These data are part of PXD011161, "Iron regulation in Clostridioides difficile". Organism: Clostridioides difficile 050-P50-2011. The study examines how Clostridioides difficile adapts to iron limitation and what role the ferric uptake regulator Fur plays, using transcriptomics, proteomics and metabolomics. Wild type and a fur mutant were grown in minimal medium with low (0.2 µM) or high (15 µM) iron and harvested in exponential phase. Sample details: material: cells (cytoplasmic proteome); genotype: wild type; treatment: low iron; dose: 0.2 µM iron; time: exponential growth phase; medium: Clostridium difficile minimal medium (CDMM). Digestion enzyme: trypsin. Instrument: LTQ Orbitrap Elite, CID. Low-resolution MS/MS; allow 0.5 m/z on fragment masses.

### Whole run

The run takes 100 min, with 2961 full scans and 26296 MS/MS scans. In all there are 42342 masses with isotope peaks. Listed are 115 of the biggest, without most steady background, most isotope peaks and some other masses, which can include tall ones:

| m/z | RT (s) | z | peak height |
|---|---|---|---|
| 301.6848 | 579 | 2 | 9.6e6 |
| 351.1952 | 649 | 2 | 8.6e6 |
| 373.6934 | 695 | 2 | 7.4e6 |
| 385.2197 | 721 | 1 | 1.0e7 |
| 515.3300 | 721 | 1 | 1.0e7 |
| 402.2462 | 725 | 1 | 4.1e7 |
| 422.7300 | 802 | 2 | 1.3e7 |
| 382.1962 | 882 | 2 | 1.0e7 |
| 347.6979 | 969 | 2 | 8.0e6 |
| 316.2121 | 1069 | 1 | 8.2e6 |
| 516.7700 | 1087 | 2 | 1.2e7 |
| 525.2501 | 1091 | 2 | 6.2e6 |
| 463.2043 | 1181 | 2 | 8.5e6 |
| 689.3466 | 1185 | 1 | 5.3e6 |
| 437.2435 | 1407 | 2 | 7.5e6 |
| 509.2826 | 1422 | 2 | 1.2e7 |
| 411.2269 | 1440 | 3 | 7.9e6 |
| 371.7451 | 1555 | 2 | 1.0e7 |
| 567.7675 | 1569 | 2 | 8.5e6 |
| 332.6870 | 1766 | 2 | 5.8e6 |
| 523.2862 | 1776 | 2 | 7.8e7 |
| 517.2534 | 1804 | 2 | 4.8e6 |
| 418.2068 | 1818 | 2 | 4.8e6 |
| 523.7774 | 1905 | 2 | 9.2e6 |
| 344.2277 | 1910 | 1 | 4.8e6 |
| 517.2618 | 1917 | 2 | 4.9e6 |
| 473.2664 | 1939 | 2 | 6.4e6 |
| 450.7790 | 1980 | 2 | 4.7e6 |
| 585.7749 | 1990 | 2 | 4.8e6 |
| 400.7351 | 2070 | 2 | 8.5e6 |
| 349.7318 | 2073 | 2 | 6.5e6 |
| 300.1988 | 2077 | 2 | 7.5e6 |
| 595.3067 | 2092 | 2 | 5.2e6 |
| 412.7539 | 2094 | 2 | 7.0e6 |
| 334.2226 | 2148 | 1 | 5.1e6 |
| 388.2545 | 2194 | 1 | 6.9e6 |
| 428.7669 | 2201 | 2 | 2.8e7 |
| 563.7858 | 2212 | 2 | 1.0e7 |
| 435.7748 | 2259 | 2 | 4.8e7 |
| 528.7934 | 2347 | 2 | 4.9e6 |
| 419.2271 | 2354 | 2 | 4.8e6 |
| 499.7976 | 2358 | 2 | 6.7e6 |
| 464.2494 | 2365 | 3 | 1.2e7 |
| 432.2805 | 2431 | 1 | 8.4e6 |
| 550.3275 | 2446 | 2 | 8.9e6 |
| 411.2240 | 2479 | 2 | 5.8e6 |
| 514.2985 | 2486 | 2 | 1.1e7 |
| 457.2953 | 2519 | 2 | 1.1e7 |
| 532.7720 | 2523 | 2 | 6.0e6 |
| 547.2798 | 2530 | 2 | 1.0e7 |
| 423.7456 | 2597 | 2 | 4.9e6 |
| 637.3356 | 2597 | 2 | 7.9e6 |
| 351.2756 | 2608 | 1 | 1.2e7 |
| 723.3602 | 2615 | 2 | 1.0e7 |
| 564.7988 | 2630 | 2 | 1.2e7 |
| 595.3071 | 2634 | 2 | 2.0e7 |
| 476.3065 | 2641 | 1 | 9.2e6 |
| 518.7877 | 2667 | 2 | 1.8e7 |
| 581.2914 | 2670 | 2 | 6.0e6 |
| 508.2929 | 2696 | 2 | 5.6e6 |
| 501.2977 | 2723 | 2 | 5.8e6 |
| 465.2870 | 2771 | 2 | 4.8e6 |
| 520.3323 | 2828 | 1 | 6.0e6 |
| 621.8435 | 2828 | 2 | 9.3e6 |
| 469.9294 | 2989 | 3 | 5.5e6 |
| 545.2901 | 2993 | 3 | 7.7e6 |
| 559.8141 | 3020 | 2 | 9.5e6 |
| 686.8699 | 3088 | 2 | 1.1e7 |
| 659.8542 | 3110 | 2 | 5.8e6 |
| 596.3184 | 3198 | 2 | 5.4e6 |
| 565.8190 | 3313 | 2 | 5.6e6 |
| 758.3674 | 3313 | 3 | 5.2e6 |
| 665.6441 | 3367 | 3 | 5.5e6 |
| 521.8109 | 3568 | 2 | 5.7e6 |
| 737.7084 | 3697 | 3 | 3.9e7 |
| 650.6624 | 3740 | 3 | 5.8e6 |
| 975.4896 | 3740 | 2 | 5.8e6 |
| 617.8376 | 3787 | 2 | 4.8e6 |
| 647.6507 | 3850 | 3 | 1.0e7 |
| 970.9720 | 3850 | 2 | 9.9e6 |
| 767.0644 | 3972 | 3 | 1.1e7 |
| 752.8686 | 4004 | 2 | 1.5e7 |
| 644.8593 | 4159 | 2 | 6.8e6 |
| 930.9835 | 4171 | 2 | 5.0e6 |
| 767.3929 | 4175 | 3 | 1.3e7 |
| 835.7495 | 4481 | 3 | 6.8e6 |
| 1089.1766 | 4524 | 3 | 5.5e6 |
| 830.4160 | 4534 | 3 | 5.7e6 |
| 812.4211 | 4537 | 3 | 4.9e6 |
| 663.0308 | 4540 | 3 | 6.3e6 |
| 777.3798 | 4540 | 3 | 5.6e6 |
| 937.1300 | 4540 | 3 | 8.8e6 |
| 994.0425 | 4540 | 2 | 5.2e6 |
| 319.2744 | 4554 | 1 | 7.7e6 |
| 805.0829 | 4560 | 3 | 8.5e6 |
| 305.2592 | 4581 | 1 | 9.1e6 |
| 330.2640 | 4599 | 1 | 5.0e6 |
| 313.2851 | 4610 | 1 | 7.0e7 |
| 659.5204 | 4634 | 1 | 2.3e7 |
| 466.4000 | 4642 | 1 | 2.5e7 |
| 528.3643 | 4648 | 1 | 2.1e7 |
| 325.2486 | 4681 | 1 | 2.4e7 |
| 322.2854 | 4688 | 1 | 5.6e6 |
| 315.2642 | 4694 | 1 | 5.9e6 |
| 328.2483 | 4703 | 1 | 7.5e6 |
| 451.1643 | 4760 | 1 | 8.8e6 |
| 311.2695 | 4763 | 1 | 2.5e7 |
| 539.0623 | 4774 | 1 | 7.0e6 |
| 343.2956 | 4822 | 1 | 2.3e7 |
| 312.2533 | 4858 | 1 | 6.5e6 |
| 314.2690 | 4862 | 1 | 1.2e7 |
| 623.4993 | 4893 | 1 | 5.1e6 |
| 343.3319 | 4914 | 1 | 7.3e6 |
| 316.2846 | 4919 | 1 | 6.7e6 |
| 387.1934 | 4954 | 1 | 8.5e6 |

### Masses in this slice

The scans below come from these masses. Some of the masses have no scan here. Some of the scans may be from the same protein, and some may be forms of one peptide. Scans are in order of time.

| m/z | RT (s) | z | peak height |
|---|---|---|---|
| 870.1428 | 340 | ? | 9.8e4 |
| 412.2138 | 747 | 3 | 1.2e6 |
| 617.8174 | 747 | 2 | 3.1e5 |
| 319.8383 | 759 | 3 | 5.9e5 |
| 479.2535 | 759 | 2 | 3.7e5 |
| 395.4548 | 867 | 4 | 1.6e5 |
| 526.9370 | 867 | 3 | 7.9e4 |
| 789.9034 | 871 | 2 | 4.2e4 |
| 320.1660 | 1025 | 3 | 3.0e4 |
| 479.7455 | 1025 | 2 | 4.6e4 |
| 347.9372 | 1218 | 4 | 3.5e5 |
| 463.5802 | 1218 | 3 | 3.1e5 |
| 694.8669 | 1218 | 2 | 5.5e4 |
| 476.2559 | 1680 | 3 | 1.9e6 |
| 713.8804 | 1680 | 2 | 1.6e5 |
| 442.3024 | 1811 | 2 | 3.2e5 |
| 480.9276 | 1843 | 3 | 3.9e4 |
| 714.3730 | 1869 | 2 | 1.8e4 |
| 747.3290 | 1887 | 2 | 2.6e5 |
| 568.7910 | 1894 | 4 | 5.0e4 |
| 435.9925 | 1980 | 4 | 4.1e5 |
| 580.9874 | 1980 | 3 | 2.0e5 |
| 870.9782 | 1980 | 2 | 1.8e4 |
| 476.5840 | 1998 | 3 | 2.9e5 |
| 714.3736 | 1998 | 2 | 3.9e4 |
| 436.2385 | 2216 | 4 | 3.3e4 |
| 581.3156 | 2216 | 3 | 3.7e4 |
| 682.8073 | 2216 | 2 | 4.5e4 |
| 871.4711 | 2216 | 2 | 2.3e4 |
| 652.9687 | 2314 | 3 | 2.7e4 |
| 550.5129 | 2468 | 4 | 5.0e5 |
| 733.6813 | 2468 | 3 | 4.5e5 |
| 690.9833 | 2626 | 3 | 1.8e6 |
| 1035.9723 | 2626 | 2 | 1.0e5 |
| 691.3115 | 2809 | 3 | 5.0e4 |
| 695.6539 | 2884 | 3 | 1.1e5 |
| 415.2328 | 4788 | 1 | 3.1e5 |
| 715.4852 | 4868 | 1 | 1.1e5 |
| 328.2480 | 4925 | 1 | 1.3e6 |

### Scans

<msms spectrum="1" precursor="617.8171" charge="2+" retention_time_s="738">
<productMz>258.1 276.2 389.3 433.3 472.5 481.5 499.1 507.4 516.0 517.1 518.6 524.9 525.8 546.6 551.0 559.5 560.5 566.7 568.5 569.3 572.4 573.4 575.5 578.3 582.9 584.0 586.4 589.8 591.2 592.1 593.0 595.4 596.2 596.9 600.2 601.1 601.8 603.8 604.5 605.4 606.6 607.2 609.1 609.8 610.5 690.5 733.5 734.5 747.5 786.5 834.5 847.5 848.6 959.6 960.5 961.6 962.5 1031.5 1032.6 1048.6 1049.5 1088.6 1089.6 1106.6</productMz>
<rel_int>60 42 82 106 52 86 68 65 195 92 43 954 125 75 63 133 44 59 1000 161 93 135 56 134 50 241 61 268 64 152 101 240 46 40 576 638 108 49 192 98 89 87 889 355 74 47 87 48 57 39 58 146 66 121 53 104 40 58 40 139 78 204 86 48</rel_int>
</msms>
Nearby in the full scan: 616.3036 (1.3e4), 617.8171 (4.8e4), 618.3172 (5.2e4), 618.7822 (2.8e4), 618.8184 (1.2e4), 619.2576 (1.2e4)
Ranked matches:
  VSSNNESKLEK, probability 99%
Labelled peaks:
  258.1 y2-H2O
  276.2 y2
  389.3 y3
  481.5 y8++
  516.0 y9-H2O++
  524.9 y9++
  568.5 y10++
  586.4 y5-H2O
  604.5 y5
  605.4 y5 isotope
  609.1 precursor-H2O++
  733.5 y6
  734.5 y6 isotope
  847.5 y7
  848.6 y7 isotope
  959.6 b9
  960.5 b9 isotope
  961.6 y8
  962.5 y8 isotope
  1031.5 y9-NH3
  1032.6 y9-NH3 isotope
  1048.6 y9
  1049.5 y9 isotope
  1088.6 b10
  1089.6 b10 isotope

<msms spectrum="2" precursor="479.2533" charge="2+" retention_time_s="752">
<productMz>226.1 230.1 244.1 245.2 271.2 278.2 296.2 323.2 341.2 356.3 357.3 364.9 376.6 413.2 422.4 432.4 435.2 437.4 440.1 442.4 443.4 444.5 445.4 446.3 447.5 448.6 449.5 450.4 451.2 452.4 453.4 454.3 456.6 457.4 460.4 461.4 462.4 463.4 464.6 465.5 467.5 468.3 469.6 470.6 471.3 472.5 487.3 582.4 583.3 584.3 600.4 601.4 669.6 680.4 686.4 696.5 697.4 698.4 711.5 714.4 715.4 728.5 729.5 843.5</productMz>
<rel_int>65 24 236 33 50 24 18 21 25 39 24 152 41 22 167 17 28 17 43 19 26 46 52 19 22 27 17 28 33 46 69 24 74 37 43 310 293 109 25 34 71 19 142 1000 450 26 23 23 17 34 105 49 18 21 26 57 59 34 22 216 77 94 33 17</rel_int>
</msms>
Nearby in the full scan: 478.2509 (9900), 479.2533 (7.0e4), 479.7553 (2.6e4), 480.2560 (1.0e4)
Ranked matches:
  NDKENIPK, probability 99%
Labelled peaks:
  230.1 b2
  244.1 y2
  341.2 b3-NH3
  357.3 y3
  364.9 y6++
  422.4 y7++
  470.6 precursor-H2O++
  471.3 y4
  487.3 b4
  582.4 y5-H2O
  584.3 b5-NH3
  600.4 y5
  686.4 a6
  697.4 b6-NH3
  698.4 b6-NH3 isotope
  711.5 y6-NH3
  714.4 b6
  715.4 b6 isotope
  728.5 y6
  729.5 y6 isotope

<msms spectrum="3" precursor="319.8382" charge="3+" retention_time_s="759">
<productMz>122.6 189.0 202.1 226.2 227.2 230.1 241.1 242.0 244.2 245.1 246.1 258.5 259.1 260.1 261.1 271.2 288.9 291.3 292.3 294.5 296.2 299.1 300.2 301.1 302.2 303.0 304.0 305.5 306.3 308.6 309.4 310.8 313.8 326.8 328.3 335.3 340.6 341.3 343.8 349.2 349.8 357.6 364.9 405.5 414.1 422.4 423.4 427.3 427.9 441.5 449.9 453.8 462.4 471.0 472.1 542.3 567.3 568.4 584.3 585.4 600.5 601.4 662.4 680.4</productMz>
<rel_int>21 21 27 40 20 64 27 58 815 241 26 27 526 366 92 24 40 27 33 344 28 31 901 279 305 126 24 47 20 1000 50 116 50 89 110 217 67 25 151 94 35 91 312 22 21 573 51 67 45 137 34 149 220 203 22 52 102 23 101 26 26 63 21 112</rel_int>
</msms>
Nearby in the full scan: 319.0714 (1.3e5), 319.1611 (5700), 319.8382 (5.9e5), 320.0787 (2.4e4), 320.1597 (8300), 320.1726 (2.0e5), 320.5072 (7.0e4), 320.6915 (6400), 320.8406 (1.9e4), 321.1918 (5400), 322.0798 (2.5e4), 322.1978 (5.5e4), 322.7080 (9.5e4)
Same neutral mass as scan 2, at another charge and at about the same time. Recurring here: that scan's b2, y2, y6++ and y7++.
Ranked matches:
  NDKENIPK, probability 99%
Labelled peaks:
  202.1 a2
  230.1 b2
  244.2 y2
  357.6 b6++
  364.9 y6++
  422.4 y7++
  601.4 b5

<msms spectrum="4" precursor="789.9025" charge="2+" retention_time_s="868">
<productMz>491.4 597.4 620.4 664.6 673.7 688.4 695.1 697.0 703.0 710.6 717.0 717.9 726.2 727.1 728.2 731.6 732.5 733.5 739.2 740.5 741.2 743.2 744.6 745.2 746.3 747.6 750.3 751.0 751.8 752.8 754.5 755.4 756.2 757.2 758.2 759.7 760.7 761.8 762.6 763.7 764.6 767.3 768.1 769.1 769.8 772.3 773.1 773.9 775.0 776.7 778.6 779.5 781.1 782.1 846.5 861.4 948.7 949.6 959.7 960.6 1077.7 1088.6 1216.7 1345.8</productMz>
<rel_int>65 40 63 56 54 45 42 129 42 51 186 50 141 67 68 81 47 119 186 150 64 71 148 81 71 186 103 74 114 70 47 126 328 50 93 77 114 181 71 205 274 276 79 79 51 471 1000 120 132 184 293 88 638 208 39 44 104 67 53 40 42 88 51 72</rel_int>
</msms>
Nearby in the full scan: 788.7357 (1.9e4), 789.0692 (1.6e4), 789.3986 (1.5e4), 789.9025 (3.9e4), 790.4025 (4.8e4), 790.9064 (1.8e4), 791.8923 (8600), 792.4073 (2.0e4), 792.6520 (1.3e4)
Compared with scan 1, the neutral mass is about 344.17 Da heavier. The peaks in common include that scan's b10. Shifted by that mass, divided by the ion's charge: scan 1's y2 to 620.4 (y5 here), y3 to 733.5 (y6 here), y5 to 948.7 (y8 here), y6 to 1077.7 (y9 here), y9++ to 697.0 (y12++ here).
Ranked matches:
  VSSNNESKLEKESK, probability 99%
Labelled peaks:
  491.4 y4
  620.4 y5
  697.0 y12++
  717.0 b13++
  731.6 y13-H2O++
  733.5 y6
  740.5 y13++
  781.1 precursor-H2O++
  846.5 b8
  861.4 y7
  948.7 y8
  949.6 y8 isotope
  1077.7 y9
  1088.6 b10
  1216.7 b11
  1345.8 b12

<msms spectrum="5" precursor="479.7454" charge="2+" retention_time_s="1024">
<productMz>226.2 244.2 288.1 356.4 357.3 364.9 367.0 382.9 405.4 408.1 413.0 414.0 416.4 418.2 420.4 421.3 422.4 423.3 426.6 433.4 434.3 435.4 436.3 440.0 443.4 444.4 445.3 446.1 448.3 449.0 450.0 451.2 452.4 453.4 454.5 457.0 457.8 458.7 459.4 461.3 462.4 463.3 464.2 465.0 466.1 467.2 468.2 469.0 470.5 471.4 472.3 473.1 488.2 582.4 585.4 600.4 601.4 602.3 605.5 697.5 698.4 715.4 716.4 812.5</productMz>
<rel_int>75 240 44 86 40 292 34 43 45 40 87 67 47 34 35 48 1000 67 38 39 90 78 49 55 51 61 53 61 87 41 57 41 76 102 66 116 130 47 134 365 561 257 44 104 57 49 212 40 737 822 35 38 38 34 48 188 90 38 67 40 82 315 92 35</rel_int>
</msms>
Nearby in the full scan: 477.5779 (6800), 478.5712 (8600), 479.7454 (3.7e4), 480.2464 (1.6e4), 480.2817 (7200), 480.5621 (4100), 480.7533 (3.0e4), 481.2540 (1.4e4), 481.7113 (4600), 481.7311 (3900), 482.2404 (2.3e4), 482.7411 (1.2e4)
Ranked matches:
  NDKEDIPK, probability 98%
Labelled peaks:
  226.2 y2-H2O
  244.2 y2
  356.4 y6-H2O++
  470.5 precursor-H2O++
  698.4 b6-NH3
  715.4 b6
  716.4 b6 isotope
  812.5 b7

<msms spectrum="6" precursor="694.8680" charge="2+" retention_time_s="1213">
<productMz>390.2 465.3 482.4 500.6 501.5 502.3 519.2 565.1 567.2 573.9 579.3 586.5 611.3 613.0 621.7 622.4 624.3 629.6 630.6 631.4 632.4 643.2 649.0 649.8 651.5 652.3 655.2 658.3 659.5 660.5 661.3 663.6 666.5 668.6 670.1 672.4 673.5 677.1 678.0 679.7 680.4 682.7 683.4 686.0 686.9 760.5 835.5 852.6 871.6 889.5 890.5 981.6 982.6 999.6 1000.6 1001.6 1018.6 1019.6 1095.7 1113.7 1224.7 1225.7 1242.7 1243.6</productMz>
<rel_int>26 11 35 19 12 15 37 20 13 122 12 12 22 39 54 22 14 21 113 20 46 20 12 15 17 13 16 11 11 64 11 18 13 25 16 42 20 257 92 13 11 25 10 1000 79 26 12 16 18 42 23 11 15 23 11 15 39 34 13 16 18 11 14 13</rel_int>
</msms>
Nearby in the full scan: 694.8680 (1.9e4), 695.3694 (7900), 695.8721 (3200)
Ranked matches:
  EIKEEKLENEK, probability 99%
Labelled peaks:
  390.2 y3
  482.4 b4-H2O
  519.2 y4
  573.9 y9++
  611.3 b5-H2O
  630.6 y10++
  632.4 y5
  686.0 precursor-H2O++
  760.5 y6
  889.5 y7
  890.5 y7 isotope
  999.6 b8
  1018.6 y8

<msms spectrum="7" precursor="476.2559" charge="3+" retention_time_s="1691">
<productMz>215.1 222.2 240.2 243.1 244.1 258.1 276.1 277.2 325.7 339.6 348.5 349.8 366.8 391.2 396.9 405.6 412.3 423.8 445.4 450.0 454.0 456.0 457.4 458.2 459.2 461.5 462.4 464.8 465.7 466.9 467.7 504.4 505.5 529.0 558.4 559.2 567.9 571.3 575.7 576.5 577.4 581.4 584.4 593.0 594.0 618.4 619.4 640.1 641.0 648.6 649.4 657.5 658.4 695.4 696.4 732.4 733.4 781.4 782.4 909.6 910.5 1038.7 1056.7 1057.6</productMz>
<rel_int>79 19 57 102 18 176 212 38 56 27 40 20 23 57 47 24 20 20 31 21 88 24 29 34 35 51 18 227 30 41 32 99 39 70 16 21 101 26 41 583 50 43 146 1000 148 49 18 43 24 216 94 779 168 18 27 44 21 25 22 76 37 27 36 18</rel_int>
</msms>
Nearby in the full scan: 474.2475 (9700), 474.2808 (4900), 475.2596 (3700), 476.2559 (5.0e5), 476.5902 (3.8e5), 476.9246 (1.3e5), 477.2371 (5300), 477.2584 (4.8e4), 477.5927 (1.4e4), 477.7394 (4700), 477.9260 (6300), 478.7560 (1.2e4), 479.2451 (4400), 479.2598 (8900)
Ranked matches:
  IEKPINNNLDEK, probability 99%
Labelled peaks:
  215.1 a2
  243.1 b2
  258.1 y2-H2O
  276.1 y2
  366.8 y6++
  391.2 y3
  504.4 y4
  505.5 y4 isotope
  529.0 y9++
  576.5 b10++
  581.4 b5
  593.0 y10++
  618.4 y5
  619.4 y5 isotope
  648.6 y11-H2O++ or y11-NH3++
  657.5 y11++
  695.4 b6
  732.4 y6
  733.4 y6 isotope
  1056.7 y9
  1057.6 y9 isotope

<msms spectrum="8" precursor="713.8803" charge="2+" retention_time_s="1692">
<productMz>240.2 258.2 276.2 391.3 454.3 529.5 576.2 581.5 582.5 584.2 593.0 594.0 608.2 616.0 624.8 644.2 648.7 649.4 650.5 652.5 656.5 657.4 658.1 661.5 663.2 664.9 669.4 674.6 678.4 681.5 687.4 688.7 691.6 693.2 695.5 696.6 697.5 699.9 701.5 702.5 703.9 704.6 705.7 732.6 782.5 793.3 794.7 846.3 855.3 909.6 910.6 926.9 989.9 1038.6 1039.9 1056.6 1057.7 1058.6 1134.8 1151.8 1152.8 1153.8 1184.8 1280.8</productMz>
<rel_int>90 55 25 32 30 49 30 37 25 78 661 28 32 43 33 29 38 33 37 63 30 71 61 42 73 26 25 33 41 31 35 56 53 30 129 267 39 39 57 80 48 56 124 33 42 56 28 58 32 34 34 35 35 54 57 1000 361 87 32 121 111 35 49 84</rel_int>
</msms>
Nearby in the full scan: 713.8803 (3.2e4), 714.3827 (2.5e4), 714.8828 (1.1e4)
Same neutral mass as scan 7, in a different charge state and at about the same time. Recurring here: scan 7's b5, b6, y2, y3, y9, y10++ and y11++.
Ranked matches:
  IEKPINNNLDEK, probability 99%
Labelled peaks:
  258.2 y2-H2O
  276.2 y2
  391.3 y3
  581.5 b5
  593.0 y10++
  657.4 y11++
  678.4 b6-NH3
  695.5 b6
  1038.6 y9-H2O
  1056.6 y9
  1057.7 y9 isotope
  1134.8 b10-NH3
  1151.8 b10
  1152.8 b10 isotope
  1184.8 y10
  1280.8 b11

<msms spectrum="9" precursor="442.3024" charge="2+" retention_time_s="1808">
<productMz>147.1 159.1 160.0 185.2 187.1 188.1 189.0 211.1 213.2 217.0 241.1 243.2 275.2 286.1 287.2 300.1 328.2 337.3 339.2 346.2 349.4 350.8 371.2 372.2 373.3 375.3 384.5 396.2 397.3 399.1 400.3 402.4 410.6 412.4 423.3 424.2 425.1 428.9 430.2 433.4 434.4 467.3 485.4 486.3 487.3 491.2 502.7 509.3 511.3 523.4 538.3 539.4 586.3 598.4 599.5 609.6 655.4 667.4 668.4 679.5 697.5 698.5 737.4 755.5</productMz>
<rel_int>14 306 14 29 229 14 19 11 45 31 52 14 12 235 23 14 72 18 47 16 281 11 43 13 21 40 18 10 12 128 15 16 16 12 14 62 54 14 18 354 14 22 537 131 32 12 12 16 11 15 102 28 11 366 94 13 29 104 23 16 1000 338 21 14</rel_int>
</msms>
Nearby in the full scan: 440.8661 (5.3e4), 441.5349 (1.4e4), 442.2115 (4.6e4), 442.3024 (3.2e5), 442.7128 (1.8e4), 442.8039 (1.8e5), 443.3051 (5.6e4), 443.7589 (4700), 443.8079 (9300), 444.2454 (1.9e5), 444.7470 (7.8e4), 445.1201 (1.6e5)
Ranked matches:
  SVVIPIKK, probability 98%
Labelled peaks:
  159.1 a2
  187.1 b2
  286.1 b3
  349.4 y6++
  399.1 b4 or y7++
  433.4 precursor-H2O++
  467.3 y4-H2O
  485.4 y4
  486.3 y4 isotope
  598.4 y5
  599.5 y5 isotope
  697.5 y6
  698.5 y6 isotope
  737.4 b7

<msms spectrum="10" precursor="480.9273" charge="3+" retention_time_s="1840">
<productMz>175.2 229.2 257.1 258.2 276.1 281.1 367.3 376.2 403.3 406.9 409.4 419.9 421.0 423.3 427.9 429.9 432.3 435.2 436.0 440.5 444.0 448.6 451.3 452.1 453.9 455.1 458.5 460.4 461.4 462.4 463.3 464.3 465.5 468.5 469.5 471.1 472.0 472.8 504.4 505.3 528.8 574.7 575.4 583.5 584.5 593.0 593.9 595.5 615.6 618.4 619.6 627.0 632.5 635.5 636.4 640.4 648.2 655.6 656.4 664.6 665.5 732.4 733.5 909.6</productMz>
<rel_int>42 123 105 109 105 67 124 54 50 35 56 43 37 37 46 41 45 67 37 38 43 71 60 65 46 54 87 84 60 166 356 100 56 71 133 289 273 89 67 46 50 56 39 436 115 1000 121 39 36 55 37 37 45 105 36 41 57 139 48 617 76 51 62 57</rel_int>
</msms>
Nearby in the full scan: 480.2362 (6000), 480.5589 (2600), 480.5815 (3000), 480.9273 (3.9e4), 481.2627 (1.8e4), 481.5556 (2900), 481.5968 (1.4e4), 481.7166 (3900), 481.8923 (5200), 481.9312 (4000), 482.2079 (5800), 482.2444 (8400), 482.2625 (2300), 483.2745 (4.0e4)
Compared with scan 8, this peptide measures about 14.01 Da heavier. Recurring here: scan 8's y2 and y10++. Shifted by that mass, divided by the ion's charge: that scan's y11++ to 664.6.
Ranked matches:
  IE[Methyl]KPINNNLDEK, probability 90%
Labelled peaks:
  229.2 a2
  257.1 b2
  258.2 y2-H2O
  276.1 y2
  460.4 b8-H2O++
  469.5 b8++
  504.4 y4
  528.8 y9++
  583.5 b10++
  593.0 y10++
  664.6 y11++
  732.4 y6

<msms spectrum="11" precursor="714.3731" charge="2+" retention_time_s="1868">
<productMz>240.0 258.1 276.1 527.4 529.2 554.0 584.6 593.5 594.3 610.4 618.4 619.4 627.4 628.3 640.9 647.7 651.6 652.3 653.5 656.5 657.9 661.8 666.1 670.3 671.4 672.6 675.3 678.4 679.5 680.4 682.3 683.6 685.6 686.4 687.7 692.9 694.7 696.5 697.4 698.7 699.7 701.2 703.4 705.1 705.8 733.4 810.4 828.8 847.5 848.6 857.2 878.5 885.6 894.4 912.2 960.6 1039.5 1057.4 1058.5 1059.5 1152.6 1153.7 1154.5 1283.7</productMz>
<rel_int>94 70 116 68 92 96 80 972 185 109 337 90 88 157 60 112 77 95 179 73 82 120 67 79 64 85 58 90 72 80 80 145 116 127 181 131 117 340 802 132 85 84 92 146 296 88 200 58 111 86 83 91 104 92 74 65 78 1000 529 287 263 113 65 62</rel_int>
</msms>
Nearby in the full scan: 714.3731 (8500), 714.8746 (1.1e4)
Against scan 7, this peptide measures about 0.99 Da heavier. The peaks in common include that scan's y2, y5, y9++, y10++ and y11++.
Ranked matches:
  IEKPINN[Deamidated]NLDEK, probability 65%
  IEKPIN[Deamidated]NNLDEK, probability 35%
Labelled peaks (first sequence):
  258.1 y2-H2O
  276.1 y2
  529.2 y9++
  593.5 y10++
  618.4 y5
  619.4 y5 isotope
  657.9 y11++
  678.4 b6-NH3
  733.4 y6
  810.4 b7
  847.5 y7
  960.6 y8
  1039.5 y9-H2O
  1057.4 y9
  1058.5 y9 isotope
  1152.6 b10
  1153.7 b10 isotope

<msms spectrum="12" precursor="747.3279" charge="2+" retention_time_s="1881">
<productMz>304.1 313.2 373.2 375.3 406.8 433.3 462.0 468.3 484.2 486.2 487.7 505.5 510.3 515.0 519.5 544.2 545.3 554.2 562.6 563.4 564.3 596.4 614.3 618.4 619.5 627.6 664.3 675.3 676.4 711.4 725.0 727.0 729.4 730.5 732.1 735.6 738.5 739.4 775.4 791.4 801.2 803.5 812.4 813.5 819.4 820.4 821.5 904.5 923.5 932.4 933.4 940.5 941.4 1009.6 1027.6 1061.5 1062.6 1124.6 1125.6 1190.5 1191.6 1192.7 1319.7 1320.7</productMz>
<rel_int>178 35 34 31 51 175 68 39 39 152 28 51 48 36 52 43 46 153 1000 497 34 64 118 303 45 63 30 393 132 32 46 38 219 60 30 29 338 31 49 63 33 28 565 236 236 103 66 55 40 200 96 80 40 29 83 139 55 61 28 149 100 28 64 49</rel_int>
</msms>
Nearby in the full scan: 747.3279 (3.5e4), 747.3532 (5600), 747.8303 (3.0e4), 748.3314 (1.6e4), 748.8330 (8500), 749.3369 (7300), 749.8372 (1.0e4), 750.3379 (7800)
Ranked matches:
  [Gln->pyro-Glu]-QEEPSQHIEEER, probability 99%
Labelled peaks:
  304.1 y2
  406.8 y6++
  433.3 y3
  544.2 y4-H2O
  545.3 y4-NH3
  554.2 b5
  562.6 y9++
  618.4 y10-H2O++
  664.3 b6-H2O
  675.3 y5
  676.4 y5 isotope
  738.5 precursor-H2O++
  791.4 a7
  812.4 y6
  813.5 y6 isotope
  819.4 b7
  820.4 b7 isotope
  904.5 a8
  923.5 y7-NH3
  932.4 b8
  933.4 b8 isotope
  940.5 y7
  941.4 y7 isotope
  1027.6 y8
  1061.5 b9
  1062.6 b9 isotope
  1124.6 y9
  1125.6 y9 isotope
  1190.5 b10
  1191.6 b10 isotope

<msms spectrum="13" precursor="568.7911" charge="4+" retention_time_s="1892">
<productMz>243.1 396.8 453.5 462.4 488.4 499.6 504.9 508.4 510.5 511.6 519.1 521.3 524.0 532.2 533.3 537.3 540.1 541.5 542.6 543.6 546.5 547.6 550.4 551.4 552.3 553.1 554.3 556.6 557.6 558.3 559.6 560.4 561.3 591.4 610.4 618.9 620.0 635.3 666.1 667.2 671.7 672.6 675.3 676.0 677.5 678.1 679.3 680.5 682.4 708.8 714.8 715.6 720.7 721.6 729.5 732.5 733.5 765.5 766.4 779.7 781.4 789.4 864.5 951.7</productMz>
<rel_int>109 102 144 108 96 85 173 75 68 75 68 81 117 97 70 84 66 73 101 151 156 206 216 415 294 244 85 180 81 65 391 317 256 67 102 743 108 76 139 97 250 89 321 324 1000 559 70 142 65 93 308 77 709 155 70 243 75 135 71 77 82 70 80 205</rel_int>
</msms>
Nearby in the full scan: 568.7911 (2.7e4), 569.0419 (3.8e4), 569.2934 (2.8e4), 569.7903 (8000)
Ranked matches:
  IEKPINNNLDEKVSSNNESK, probability 99%
Labelled peaks:
  243.1 b2
  462.4 b8++
  591.4 y5
  618.9 y11++
  675.3 y12++
  677.5 y18+++ or b6-H2O
  678.1 y6
  679.3 y6 isotope
  680.5 b18+++
  720.7 y19+++
  732.5 y13++
  765.5 y7
  766.4 y7 isotope
  864.5 y8
  951.7 y17++

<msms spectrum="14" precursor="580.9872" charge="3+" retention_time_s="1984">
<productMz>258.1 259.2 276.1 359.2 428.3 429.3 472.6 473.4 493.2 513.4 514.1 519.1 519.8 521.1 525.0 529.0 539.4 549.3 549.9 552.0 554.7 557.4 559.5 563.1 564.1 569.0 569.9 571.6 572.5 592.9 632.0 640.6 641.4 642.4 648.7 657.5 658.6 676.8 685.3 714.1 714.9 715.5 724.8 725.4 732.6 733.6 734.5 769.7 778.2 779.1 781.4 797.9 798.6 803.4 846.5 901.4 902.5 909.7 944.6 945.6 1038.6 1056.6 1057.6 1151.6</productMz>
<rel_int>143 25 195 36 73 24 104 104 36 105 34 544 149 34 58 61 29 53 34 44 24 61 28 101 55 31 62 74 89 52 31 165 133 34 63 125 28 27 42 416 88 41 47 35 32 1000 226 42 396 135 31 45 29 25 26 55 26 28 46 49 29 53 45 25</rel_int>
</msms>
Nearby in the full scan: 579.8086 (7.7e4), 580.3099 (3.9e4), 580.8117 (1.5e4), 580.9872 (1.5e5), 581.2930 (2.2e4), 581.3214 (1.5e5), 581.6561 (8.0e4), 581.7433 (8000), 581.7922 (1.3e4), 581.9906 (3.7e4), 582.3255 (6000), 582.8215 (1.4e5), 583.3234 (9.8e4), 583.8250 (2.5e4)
Compared with scan 8, the neutral mass is about 314.19 Da heavier. Recurring here: that scan's y2, y9, y10++ and y11++.
Ranked matches:
  SVKIEKPINNNLDEK, probability 99%
Labelled peaks:
  258.1 y2-H2O
  276.1 y2
  428.3 b4
  429.3 b4 isotope
  519.1 y13+++
  519.8 y9-H2O++
  529.0 y9++
  557.4 b5
  592.9 y10++
  657.5 y11++
  685.3 b6
  714.1 y12++
  733.6 b13++
  778.2 y13++
  846.5 y7
  1056.6 y9
  1057.6 y9 isotope

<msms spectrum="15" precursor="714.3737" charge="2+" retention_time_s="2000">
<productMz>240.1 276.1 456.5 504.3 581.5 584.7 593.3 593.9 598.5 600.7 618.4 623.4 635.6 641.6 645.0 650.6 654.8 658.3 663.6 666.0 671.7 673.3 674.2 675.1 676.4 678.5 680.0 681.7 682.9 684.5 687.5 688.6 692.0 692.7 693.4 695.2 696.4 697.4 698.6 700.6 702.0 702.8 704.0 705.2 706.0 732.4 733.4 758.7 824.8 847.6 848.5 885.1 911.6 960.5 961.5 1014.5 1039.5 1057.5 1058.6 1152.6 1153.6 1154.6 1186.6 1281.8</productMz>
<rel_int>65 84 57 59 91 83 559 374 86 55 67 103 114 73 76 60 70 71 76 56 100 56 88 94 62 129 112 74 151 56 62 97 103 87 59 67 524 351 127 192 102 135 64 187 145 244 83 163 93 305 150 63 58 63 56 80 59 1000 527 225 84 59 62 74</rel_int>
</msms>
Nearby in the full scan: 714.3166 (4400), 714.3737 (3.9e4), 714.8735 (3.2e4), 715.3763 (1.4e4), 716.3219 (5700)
Relative to scan 8, the neutral mass is about 0.99 Da heavier. Shared peaks include scan 8's b5, y2 and y10++.
Ranked matches:
  IEKPIN[Deamidated]NNLDEK, probability 90%
  IEKPINN[Deamidated]NLDEK, probability 5%
Labelled peaks (first sequence):
  276.1 y2
  504.3 y4
  581.5 b5
  593.3 y10++
  618.4 y5
  678.5 b6-H2O
  696.4 b6
  705.2 precursor-H2O++
  732.4 y6
  733.4 y6 isotope
  847.6 y7
  848.5 y7 isotope
  960.5 y8
  1039.5 y9-H2O
  1057.5 y9
  1058.6 y9 isotope
  1152.6 b10
  1153.6 b10 isotope

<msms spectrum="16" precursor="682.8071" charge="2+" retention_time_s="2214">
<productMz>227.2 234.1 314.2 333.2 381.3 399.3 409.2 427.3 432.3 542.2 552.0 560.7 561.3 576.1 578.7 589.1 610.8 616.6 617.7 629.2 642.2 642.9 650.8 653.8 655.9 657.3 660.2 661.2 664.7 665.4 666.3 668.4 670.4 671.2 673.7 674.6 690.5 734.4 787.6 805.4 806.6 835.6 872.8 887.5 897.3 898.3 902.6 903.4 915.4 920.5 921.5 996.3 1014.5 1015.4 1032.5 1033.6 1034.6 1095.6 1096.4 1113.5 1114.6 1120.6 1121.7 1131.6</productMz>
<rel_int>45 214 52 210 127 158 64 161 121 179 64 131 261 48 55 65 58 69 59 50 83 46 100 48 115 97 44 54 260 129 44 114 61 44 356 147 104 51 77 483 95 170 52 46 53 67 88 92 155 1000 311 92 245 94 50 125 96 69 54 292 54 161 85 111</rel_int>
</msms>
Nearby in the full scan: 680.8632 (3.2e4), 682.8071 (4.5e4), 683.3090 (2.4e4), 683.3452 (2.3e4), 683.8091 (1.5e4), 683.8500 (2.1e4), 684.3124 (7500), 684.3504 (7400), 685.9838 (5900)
Ranked matches:
  EDSLDDEEVVSK, probability 99%
Labelled peaks:
  227.2 b2-H2O
  234.1 y2
  314.2 b3-H2O
  333.2 y3
  427.3 b4-H2O
  432.3 y4
  542.2 b5-H2O
  561.3 y5
  657.3 b6-H2O
  673.7 precursor-H2O++
  805.4 y7
  806.6 y7 isotope
  903.4 y8-NH3
  915.4 b8-H2O
  920.5 y8
  921.5 y8 isotope
  1014.5 b9-H2O
  1015.4 b9-H2O isotope
  1032.5 b9
  1033.6 y9
  1034.6 y9 isotope
  1113.5 b10-H2O
  1114.6 b10-H2O isotope
  1120.6 y10
  1121.7 y10 isotope
  1131.6 b10

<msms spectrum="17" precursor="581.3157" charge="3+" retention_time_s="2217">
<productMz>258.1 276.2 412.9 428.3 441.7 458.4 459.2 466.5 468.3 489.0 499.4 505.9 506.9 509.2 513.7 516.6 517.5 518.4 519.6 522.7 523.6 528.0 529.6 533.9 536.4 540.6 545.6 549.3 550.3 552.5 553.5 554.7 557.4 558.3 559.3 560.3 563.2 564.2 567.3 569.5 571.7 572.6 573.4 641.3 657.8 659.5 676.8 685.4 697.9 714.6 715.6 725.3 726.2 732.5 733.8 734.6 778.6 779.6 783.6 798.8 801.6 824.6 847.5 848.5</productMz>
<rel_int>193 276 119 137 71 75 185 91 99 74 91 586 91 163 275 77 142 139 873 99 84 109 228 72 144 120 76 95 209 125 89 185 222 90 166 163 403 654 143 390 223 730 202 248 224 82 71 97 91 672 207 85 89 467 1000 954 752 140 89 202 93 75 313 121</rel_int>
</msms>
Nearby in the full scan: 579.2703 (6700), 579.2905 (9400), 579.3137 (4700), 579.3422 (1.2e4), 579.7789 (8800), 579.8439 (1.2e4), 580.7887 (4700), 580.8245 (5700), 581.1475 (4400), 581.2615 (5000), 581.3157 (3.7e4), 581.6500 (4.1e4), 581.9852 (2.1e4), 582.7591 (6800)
Relative to scan 14, this peptide measures about 0.99 Da heavier. Shared peaks include that scan's b4, b5, b6, b13++, y2, y11++, y12++ and y13++.
Ranked matches:
  SVKIEKPIN[Deamidated]NNLDEK, probability 98%
Labelled peaks:
  276.2 y2
  428.3 b4
  505.9 b9++
  519.6 y13+++
  529.6 y9++
  557.4 b5
  558.3 b5 isotope
  563.2 b10++
  657.8 y11++
  676.8 b12++
  685.4 b6
  714.6 y12++
  732.5 y6
  733.8 b13++
  778.6 y13++
  798.8 b14++
  847.5 y7
  848.5 y7 isotope

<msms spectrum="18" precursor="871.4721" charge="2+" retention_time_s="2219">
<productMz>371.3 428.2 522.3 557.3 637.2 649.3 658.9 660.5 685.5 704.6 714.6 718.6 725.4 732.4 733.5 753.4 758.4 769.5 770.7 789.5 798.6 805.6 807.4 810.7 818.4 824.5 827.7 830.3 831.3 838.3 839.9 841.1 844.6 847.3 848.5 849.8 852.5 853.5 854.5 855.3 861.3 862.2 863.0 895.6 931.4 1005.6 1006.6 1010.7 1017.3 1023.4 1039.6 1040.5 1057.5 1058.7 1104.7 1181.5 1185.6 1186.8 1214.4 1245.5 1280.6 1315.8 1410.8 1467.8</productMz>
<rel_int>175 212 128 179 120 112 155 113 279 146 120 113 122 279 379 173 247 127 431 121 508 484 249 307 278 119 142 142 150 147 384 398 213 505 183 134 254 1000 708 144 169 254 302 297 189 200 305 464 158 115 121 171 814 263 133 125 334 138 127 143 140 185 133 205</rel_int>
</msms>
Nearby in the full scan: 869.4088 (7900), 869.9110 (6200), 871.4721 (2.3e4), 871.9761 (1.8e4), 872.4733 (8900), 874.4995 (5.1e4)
The same neutral mass as scan 17, at another charge and at about the same time. Shared peaks include scan 17's b4, b5, b6, b14++, y6, y7 and y12++.
Ranked matches:
  SVKIEKPIN[Deamidated]NNLDEK, probability 98%
Labelled peaks:
  428.2 b4
  557.3 b5
  685.5 b6
  714.6 y12++
  732.4 y6
  798.6 b14++
  847.3 y7
  848.5 y7 isotope
  895.6 b8
  1010.7 b9
  1039.6 y9-H2O
  1040.5 y9-NH3
  1057.5 y9
  1058.7 y9 isotope
  1185.6 y10
  1186.8 y10 isotope
  1410.8 y12-NH3

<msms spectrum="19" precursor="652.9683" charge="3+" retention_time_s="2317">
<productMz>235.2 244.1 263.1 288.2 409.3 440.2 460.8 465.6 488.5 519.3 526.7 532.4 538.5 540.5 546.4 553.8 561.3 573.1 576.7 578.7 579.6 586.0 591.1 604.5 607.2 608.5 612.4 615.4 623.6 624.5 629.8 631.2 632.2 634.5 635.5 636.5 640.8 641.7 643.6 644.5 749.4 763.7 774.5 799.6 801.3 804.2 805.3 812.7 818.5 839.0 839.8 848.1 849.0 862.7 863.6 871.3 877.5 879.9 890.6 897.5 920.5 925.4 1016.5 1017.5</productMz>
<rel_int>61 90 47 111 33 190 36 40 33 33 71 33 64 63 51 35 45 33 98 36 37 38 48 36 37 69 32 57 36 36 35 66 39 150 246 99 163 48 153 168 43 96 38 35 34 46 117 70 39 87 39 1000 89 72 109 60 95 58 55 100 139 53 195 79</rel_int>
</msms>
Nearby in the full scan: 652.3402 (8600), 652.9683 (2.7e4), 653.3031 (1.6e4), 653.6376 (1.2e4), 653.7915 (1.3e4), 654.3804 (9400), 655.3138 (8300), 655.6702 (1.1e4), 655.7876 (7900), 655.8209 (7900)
Compared with scan 16, the neutral mass is about 592.28 Da heavier. Recurring here: scan 16's y5, y7 and y8.
Ranked matches:
  YVSDKEDSLDDEEVVSK, probability 99%
Labelled peaks:
  235.2 a2
  263.1 b2
  460.8 y8++
  519.3 b9++
  561.3 y5
  576.7 b10++
  634.5 b11++
  763.7 b13++
  805.3 y7
  839.0 y15-H2O++
  848.1 y15++
  920.5 y8
  1016.5 y9-NH3
  1017.5 y9-NH3 isotope

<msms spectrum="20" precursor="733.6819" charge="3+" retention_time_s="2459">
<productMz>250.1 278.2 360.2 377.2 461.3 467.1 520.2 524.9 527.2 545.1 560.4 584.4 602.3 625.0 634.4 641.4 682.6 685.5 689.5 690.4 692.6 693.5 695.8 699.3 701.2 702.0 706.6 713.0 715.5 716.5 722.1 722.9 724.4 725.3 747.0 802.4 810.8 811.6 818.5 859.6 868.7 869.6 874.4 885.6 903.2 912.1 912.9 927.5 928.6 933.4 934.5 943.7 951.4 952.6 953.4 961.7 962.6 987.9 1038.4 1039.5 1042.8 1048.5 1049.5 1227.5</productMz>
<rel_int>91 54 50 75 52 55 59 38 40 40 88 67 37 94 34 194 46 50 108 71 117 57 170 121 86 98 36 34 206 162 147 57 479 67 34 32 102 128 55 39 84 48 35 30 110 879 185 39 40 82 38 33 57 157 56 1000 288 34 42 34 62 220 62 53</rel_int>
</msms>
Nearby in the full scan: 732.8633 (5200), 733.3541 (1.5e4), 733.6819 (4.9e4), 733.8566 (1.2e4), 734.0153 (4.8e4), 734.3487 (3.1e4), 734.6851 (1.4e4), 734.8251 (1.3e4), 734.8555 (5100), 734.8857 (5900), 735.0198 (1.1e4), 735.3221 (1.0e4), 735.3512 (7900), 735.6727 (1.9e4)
Ranked matches:
  NYVSDKEDSLDDEEVVSKK, probability 99%
Labelled peaks:
  250.1 a2
  278.2 b2
  360.2 b3-NH3
  377.2 b3
  461.3 y4
  524.9 y9++
  560.4 y5
  625.0 y11++ or b11-H2O++
  641.4 y17+++
  689.5 y6
  695.8 y18+++
  810.8 y14++
  818.5 y7
  868.7 y15++
  912.1 y16++
  933.4 y8 or b8-H2O
  951.4 b8
  952.6 y17-H2O++
  961.7 y17++
  1038.4 b9
  1039.5 b9 isotope
  1048.5 y9
  1049.5 y9 isotope

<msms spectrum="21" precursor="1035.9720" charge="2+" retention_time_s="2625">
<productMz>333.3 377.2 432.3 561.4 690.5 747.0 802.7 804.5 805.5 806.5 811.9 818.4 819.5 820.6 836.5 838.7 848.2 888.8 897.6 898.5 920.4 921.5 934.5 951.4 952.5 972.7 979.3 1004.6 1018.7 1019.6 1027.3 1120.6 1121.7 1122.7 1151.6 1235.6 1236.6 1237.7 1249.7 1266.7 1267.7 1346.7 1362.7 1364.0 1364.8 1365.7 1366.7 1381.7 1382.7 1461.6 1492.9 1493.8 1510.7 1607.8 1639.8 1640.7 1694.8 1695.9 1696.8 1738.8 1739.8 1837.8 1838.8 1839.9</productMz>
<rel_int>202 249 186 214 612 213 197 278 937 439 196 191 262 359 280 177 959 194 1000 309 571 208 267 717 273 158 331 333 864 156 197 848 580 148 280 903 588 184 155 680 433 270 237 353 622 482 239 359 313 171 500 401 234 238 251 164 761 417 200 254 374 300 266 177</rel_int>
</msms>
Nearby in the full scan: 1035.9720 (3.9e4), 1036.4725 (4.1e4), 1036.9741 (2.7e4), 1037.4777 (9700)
Against scan 19, the neutral mass is about 114.05 Da heavier. Recurring here: scan 19's y5, y7, y8 and y15++. Shifted by that mass, divided by the ion's charge: that scan's b2 to 377.2 (b3 here), b13++ to 820.6 (b14++ here).
Ranked matches:
  NYVSDKEDSLDDEEVVSK, probability 99%
Labelled peaks:
  333.3 y3
  377.2 b3
  432.3 y4
  561.4 y5
  690.5 y6
  747.0 y13++ or b13-H2O++
  804.5 y14++
  805.5 y7
  806.5 y7 isotope
  818.4 b7-H2O
  819.5 b7-NH3
  820.6 b14++
  836.5 b7
  848.2 y15++
  897.6 y16++
  920.4 y8
  921.5 y8 isotope
  934.5 b8-NH3
  951.4 b8
  952.5 b8 isotope
  979.3 y17++
  1027.3 precursor-H2O++
  1120.6 y10
  1121.7 y10 isotope
  1151.6 b10
  1235.6 y11
  1236.6 y11 isotope
  1249.7 b11-NH3
  1266.7 b11
  1267.7 b11 isotope
  1346.7 y12-H2O
  1364.8 y12
  1365.7 y12 isotope
  1381.7 b12
  1382.7 b12 isotope
  1492.9 y13
  1493.8 y13 isotope
  1510.7 b13
  1607.8 y14
  1639.8 b14
  1640.7 b14 isotope
  1694.8 y15
  1695.9 y15 isotope
  1738.8 b15
  1837.8 b16
  1838.8 b16 isotope

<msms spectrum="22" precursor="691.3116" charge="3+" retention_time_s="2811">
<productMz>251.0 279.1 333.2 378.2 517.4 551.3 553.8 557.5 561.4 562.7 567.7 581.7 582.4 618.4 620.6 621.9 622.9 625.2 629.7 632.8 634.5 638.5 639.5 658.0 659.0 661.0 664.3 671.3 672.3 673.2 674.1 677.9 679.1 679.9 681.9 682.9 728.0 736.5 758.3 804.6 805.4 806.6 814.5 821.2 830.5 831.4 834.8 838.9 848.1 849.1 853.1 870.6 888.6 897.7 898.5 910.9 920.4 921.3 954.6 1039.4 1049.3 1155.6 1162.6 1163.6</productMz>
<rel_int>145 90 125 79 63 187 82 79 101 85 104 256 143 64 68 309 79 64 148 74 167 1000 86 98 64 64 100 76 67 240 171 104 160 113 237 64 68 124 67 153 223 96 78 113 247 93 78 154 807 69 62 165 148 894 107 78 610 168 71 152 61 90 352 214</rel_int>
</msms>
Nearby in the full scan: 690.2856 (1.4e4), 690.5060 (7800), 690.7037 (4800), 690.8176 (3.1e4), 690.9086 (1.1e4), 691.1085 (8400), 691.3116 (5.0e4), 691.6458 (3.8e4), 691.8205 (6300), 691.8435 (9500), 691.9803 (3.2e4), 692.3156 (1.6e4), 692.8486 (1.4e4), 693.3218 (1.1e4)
Against scan 21, the neutral mass is about 0.98 Da heavier. The peaks in common include scan 21's y3, y5, y7, y8, y14++, y15++ and y16++.
Ranked matches:
  N[Deamidated]YVSDKEDSLDDEEVVSK, probability 95%
Labelled peaks:
  251.0 a2
  279.1 b2
  333.2 y3
  378.2 b3
  517.4 y9++
  561.4 y5
  567.7 b10-H2O++
  618.4 y11++
  634.5 b11++
  804.6 y14++
  805.4 y7
  806.6 y7 isotope
  821.2 b14++
  848.1 y15++
  870.6 b15++
  888.6 y16-H2O++
  897.7 y16++
  910.9 b16-H2O++
  920.4 y8
  921.3 y8 isotope
  954.6 b17-H2O++
  1039.4 b9

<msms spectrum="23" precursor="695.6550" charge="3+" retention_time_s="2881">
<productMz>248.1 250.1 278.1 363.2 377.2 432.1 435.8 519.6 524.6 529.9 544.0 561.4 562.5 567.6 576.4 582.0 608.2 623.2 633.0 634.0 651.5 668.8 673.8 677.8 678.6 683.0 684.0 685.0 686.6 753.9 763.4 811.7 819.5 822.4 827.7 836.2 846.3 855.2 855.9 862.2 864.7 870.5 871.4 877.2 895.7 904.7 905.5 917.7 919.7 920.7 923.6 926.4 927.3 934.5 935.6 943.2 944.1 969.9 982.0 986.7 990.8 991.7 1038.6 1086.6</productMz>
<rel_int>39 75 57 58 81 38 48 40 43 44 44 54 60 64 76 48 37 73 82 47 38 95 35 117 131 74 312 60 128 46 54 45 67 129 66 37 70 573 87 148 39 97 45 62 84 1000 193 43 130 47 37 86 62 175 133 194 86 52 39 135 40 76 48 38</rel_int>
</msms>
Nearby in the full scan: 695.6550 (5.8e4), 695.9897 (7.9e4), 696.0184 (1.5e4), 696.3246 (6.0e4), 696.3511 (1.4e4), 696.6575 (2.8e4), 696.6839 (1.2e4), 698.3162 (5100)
Compared with scan 21, the neutral mass is about 14.01 Da heavier. The peaks in common include that scan's b3, b7 and y5. Moved by the same mass, divided by the ion's charge: scan 21's y8 to 934.5, y15++ to 855.2, y16++ to 904.7.
Ranked matches:
  NYVSDKEDSLDDE[Methyl]EVVSK, probability 60%
  NYVSDKEDSLDDEE[Methyl]VVSK, probability 20%
  NYVSDKEDSLDD[Methyl]EEVVSK, probability 10%
Labelled peaks (first sequence):
  250.1 a2
  278.1 b2
  377.2 b3
  561.4 y5
  576.4 b10++
  836.2 b7
  855.2 y15++
  904.7 y16++
  926.4 b16++
  934.5 y8
  935.6 y8 isotope
  969.9 b17++
  1038.6 b9

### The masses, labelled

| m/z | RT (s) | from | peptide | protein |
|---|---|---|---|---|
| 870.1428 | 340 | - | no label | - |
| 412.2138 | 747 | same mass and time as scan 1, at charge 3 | VSSNNESKLEK | Sporulation protein (Q183F0) |
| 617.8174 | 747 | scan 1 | VSSNNESKLEK | Sporulation protein (Q183F0) |
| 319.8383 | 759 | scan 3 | NDKENIPK | Sporulation protein (Q183F0) |
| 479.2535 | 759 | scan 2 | NDKENIPK | Sporulation protein (Q183F0) |
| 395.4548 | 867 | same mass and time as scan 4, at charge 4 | VSSNNESKLEKESK | Sporulation protein (Q183F0) |
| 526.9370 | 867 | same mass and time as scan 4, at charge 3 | VSSNNESKLEKESK | Sporulation protein (Q183F0) |
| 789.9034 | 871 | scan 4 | VSSNNESKLEKESK | Sporulation protein (Q183F0) |
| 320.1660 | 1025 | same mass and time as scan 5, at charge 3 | NDKEDIPK | Sporulation protein (Q183F0) (or a close relative) |
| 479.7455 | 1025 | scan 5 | NDKEDIPK | Sporulation protein (Q183F0) (or a close relative) |
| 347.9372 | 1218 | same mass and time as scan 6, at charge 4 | EIKEEKLENEK | Sporulation protein (Q183F0) |
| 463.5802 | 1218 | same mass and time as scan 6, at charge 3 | EIKEEKLENEK | Sporulation protein (Q183F0) |
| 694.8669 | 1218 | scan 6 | EIKEEKLENEK | Sporulation protein (Q183F0) |
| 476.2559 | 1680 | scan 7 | IEKPINNNLDEK | Sporulation protein (Q183F0) |
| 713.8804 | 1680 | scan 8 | IEKPINNNLDEK | Sporulation protein (Q183F0) |
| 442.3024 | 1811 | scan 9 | SVVIPIKK | Sporulation protein (Q183F0) |
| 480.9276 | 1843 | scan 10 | IE[Methyl]KPINNNLDEK | Sporulation protein (Q183F0) |
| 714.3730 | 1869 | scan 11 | IEKPINN[Deamidated]NLDEK (site uncertain) | Sporulation protein (Q183F0) |
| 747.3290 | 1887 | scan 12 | [Gln->pyro-Glu]-QEEPSQHIEEER | Sporulation protein (Q183F0) |
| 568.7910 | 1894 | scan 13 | IEKPINNNLDEKVSSNNESK | Sporulation protein (Q183F0) |
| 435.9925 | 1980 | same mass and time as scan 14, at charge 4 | SVKIEKPINNNLDEK | Sporulation protein (Q183F0) |
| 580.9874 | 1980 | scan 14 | SVKIEKPINNNLDEK | Sporulation protein (Q183F0) |
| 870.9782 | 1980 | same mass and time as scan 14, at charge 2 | SVKIEKPINNNLDEK | Sporulation protein (Q183F0) |
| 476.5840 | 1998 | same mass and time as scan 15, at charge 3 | IEKPIN[Deamidated]NNLDEK (site uncertain) | Sporulation protein (Q183F0) |
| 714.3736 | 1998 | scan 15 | IEKPIN[Deamidated]NNLDEK (site uncertain) | Sporulation protein (Q183F0) |
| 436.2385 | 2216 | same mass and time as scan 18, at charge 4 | SVKIEKPIN[Deamidated]NNLDEK | Sporulation protein (Q183F0) |
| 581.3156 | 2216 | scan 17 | SVKIEKPIN[Deamidated]NNLDEK | Sporulation protein (Q183F0) |
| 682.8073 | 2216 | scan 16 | EDSLDDEEVVSK | Sporulation protein (Q183F0) |
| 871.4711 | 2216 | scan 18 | SVKIEKPIN[Deamidated]NNLDEK | Sporulation protein (Q183F0) |
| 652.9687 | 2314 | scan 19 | YVSDKEDSLDDEEVVSK | Sporulation protein (Q183F0) |
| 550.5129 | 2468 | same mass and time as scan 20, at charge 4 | NYVSDKEDSLDDEEVVSKK | Sporulation protein (Q183F0) |
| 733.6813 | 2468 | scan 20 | NYVSDKEDSLDDEEVVSKK | Sporulation protein (Q183F0) |
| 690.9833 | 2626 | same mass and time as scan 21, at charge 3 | NYVSDKEDSLDDEEVVSK | Sporulation protein (Q183F0) |
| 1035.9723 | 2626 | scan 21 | NYVSDKEDSLDDEEVVSK | Sporulation protein (Q183F0) |
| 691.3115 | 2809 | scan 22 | N[Deamidated]YVSDKEDSLDDEEVVSK | Sporulation protein (Q183F0) |
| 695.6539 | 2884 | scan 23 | NYVSDKEDSLDDE[Methyl]EVVSK (site uncertain) | Sporulation protein (Q183F0) |
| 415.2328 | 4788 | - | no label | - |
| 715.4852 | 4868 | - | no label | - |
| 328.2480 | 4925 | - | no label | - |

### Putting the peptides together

- Scans 1, 2, 3, 4, 5, 6, 7, 8, 9, 10, 11, 12, 13, 14, 15, 16, 17, 18, 19, 20, 21, 22 and 23: 14 peptides of Sporulation protein (CD630_27170, Q183F0). These scans cover residues 513-553, 562-580, 605-623 and 653-660 of its 847 residues. 1 of the peptides could also come from a close relative.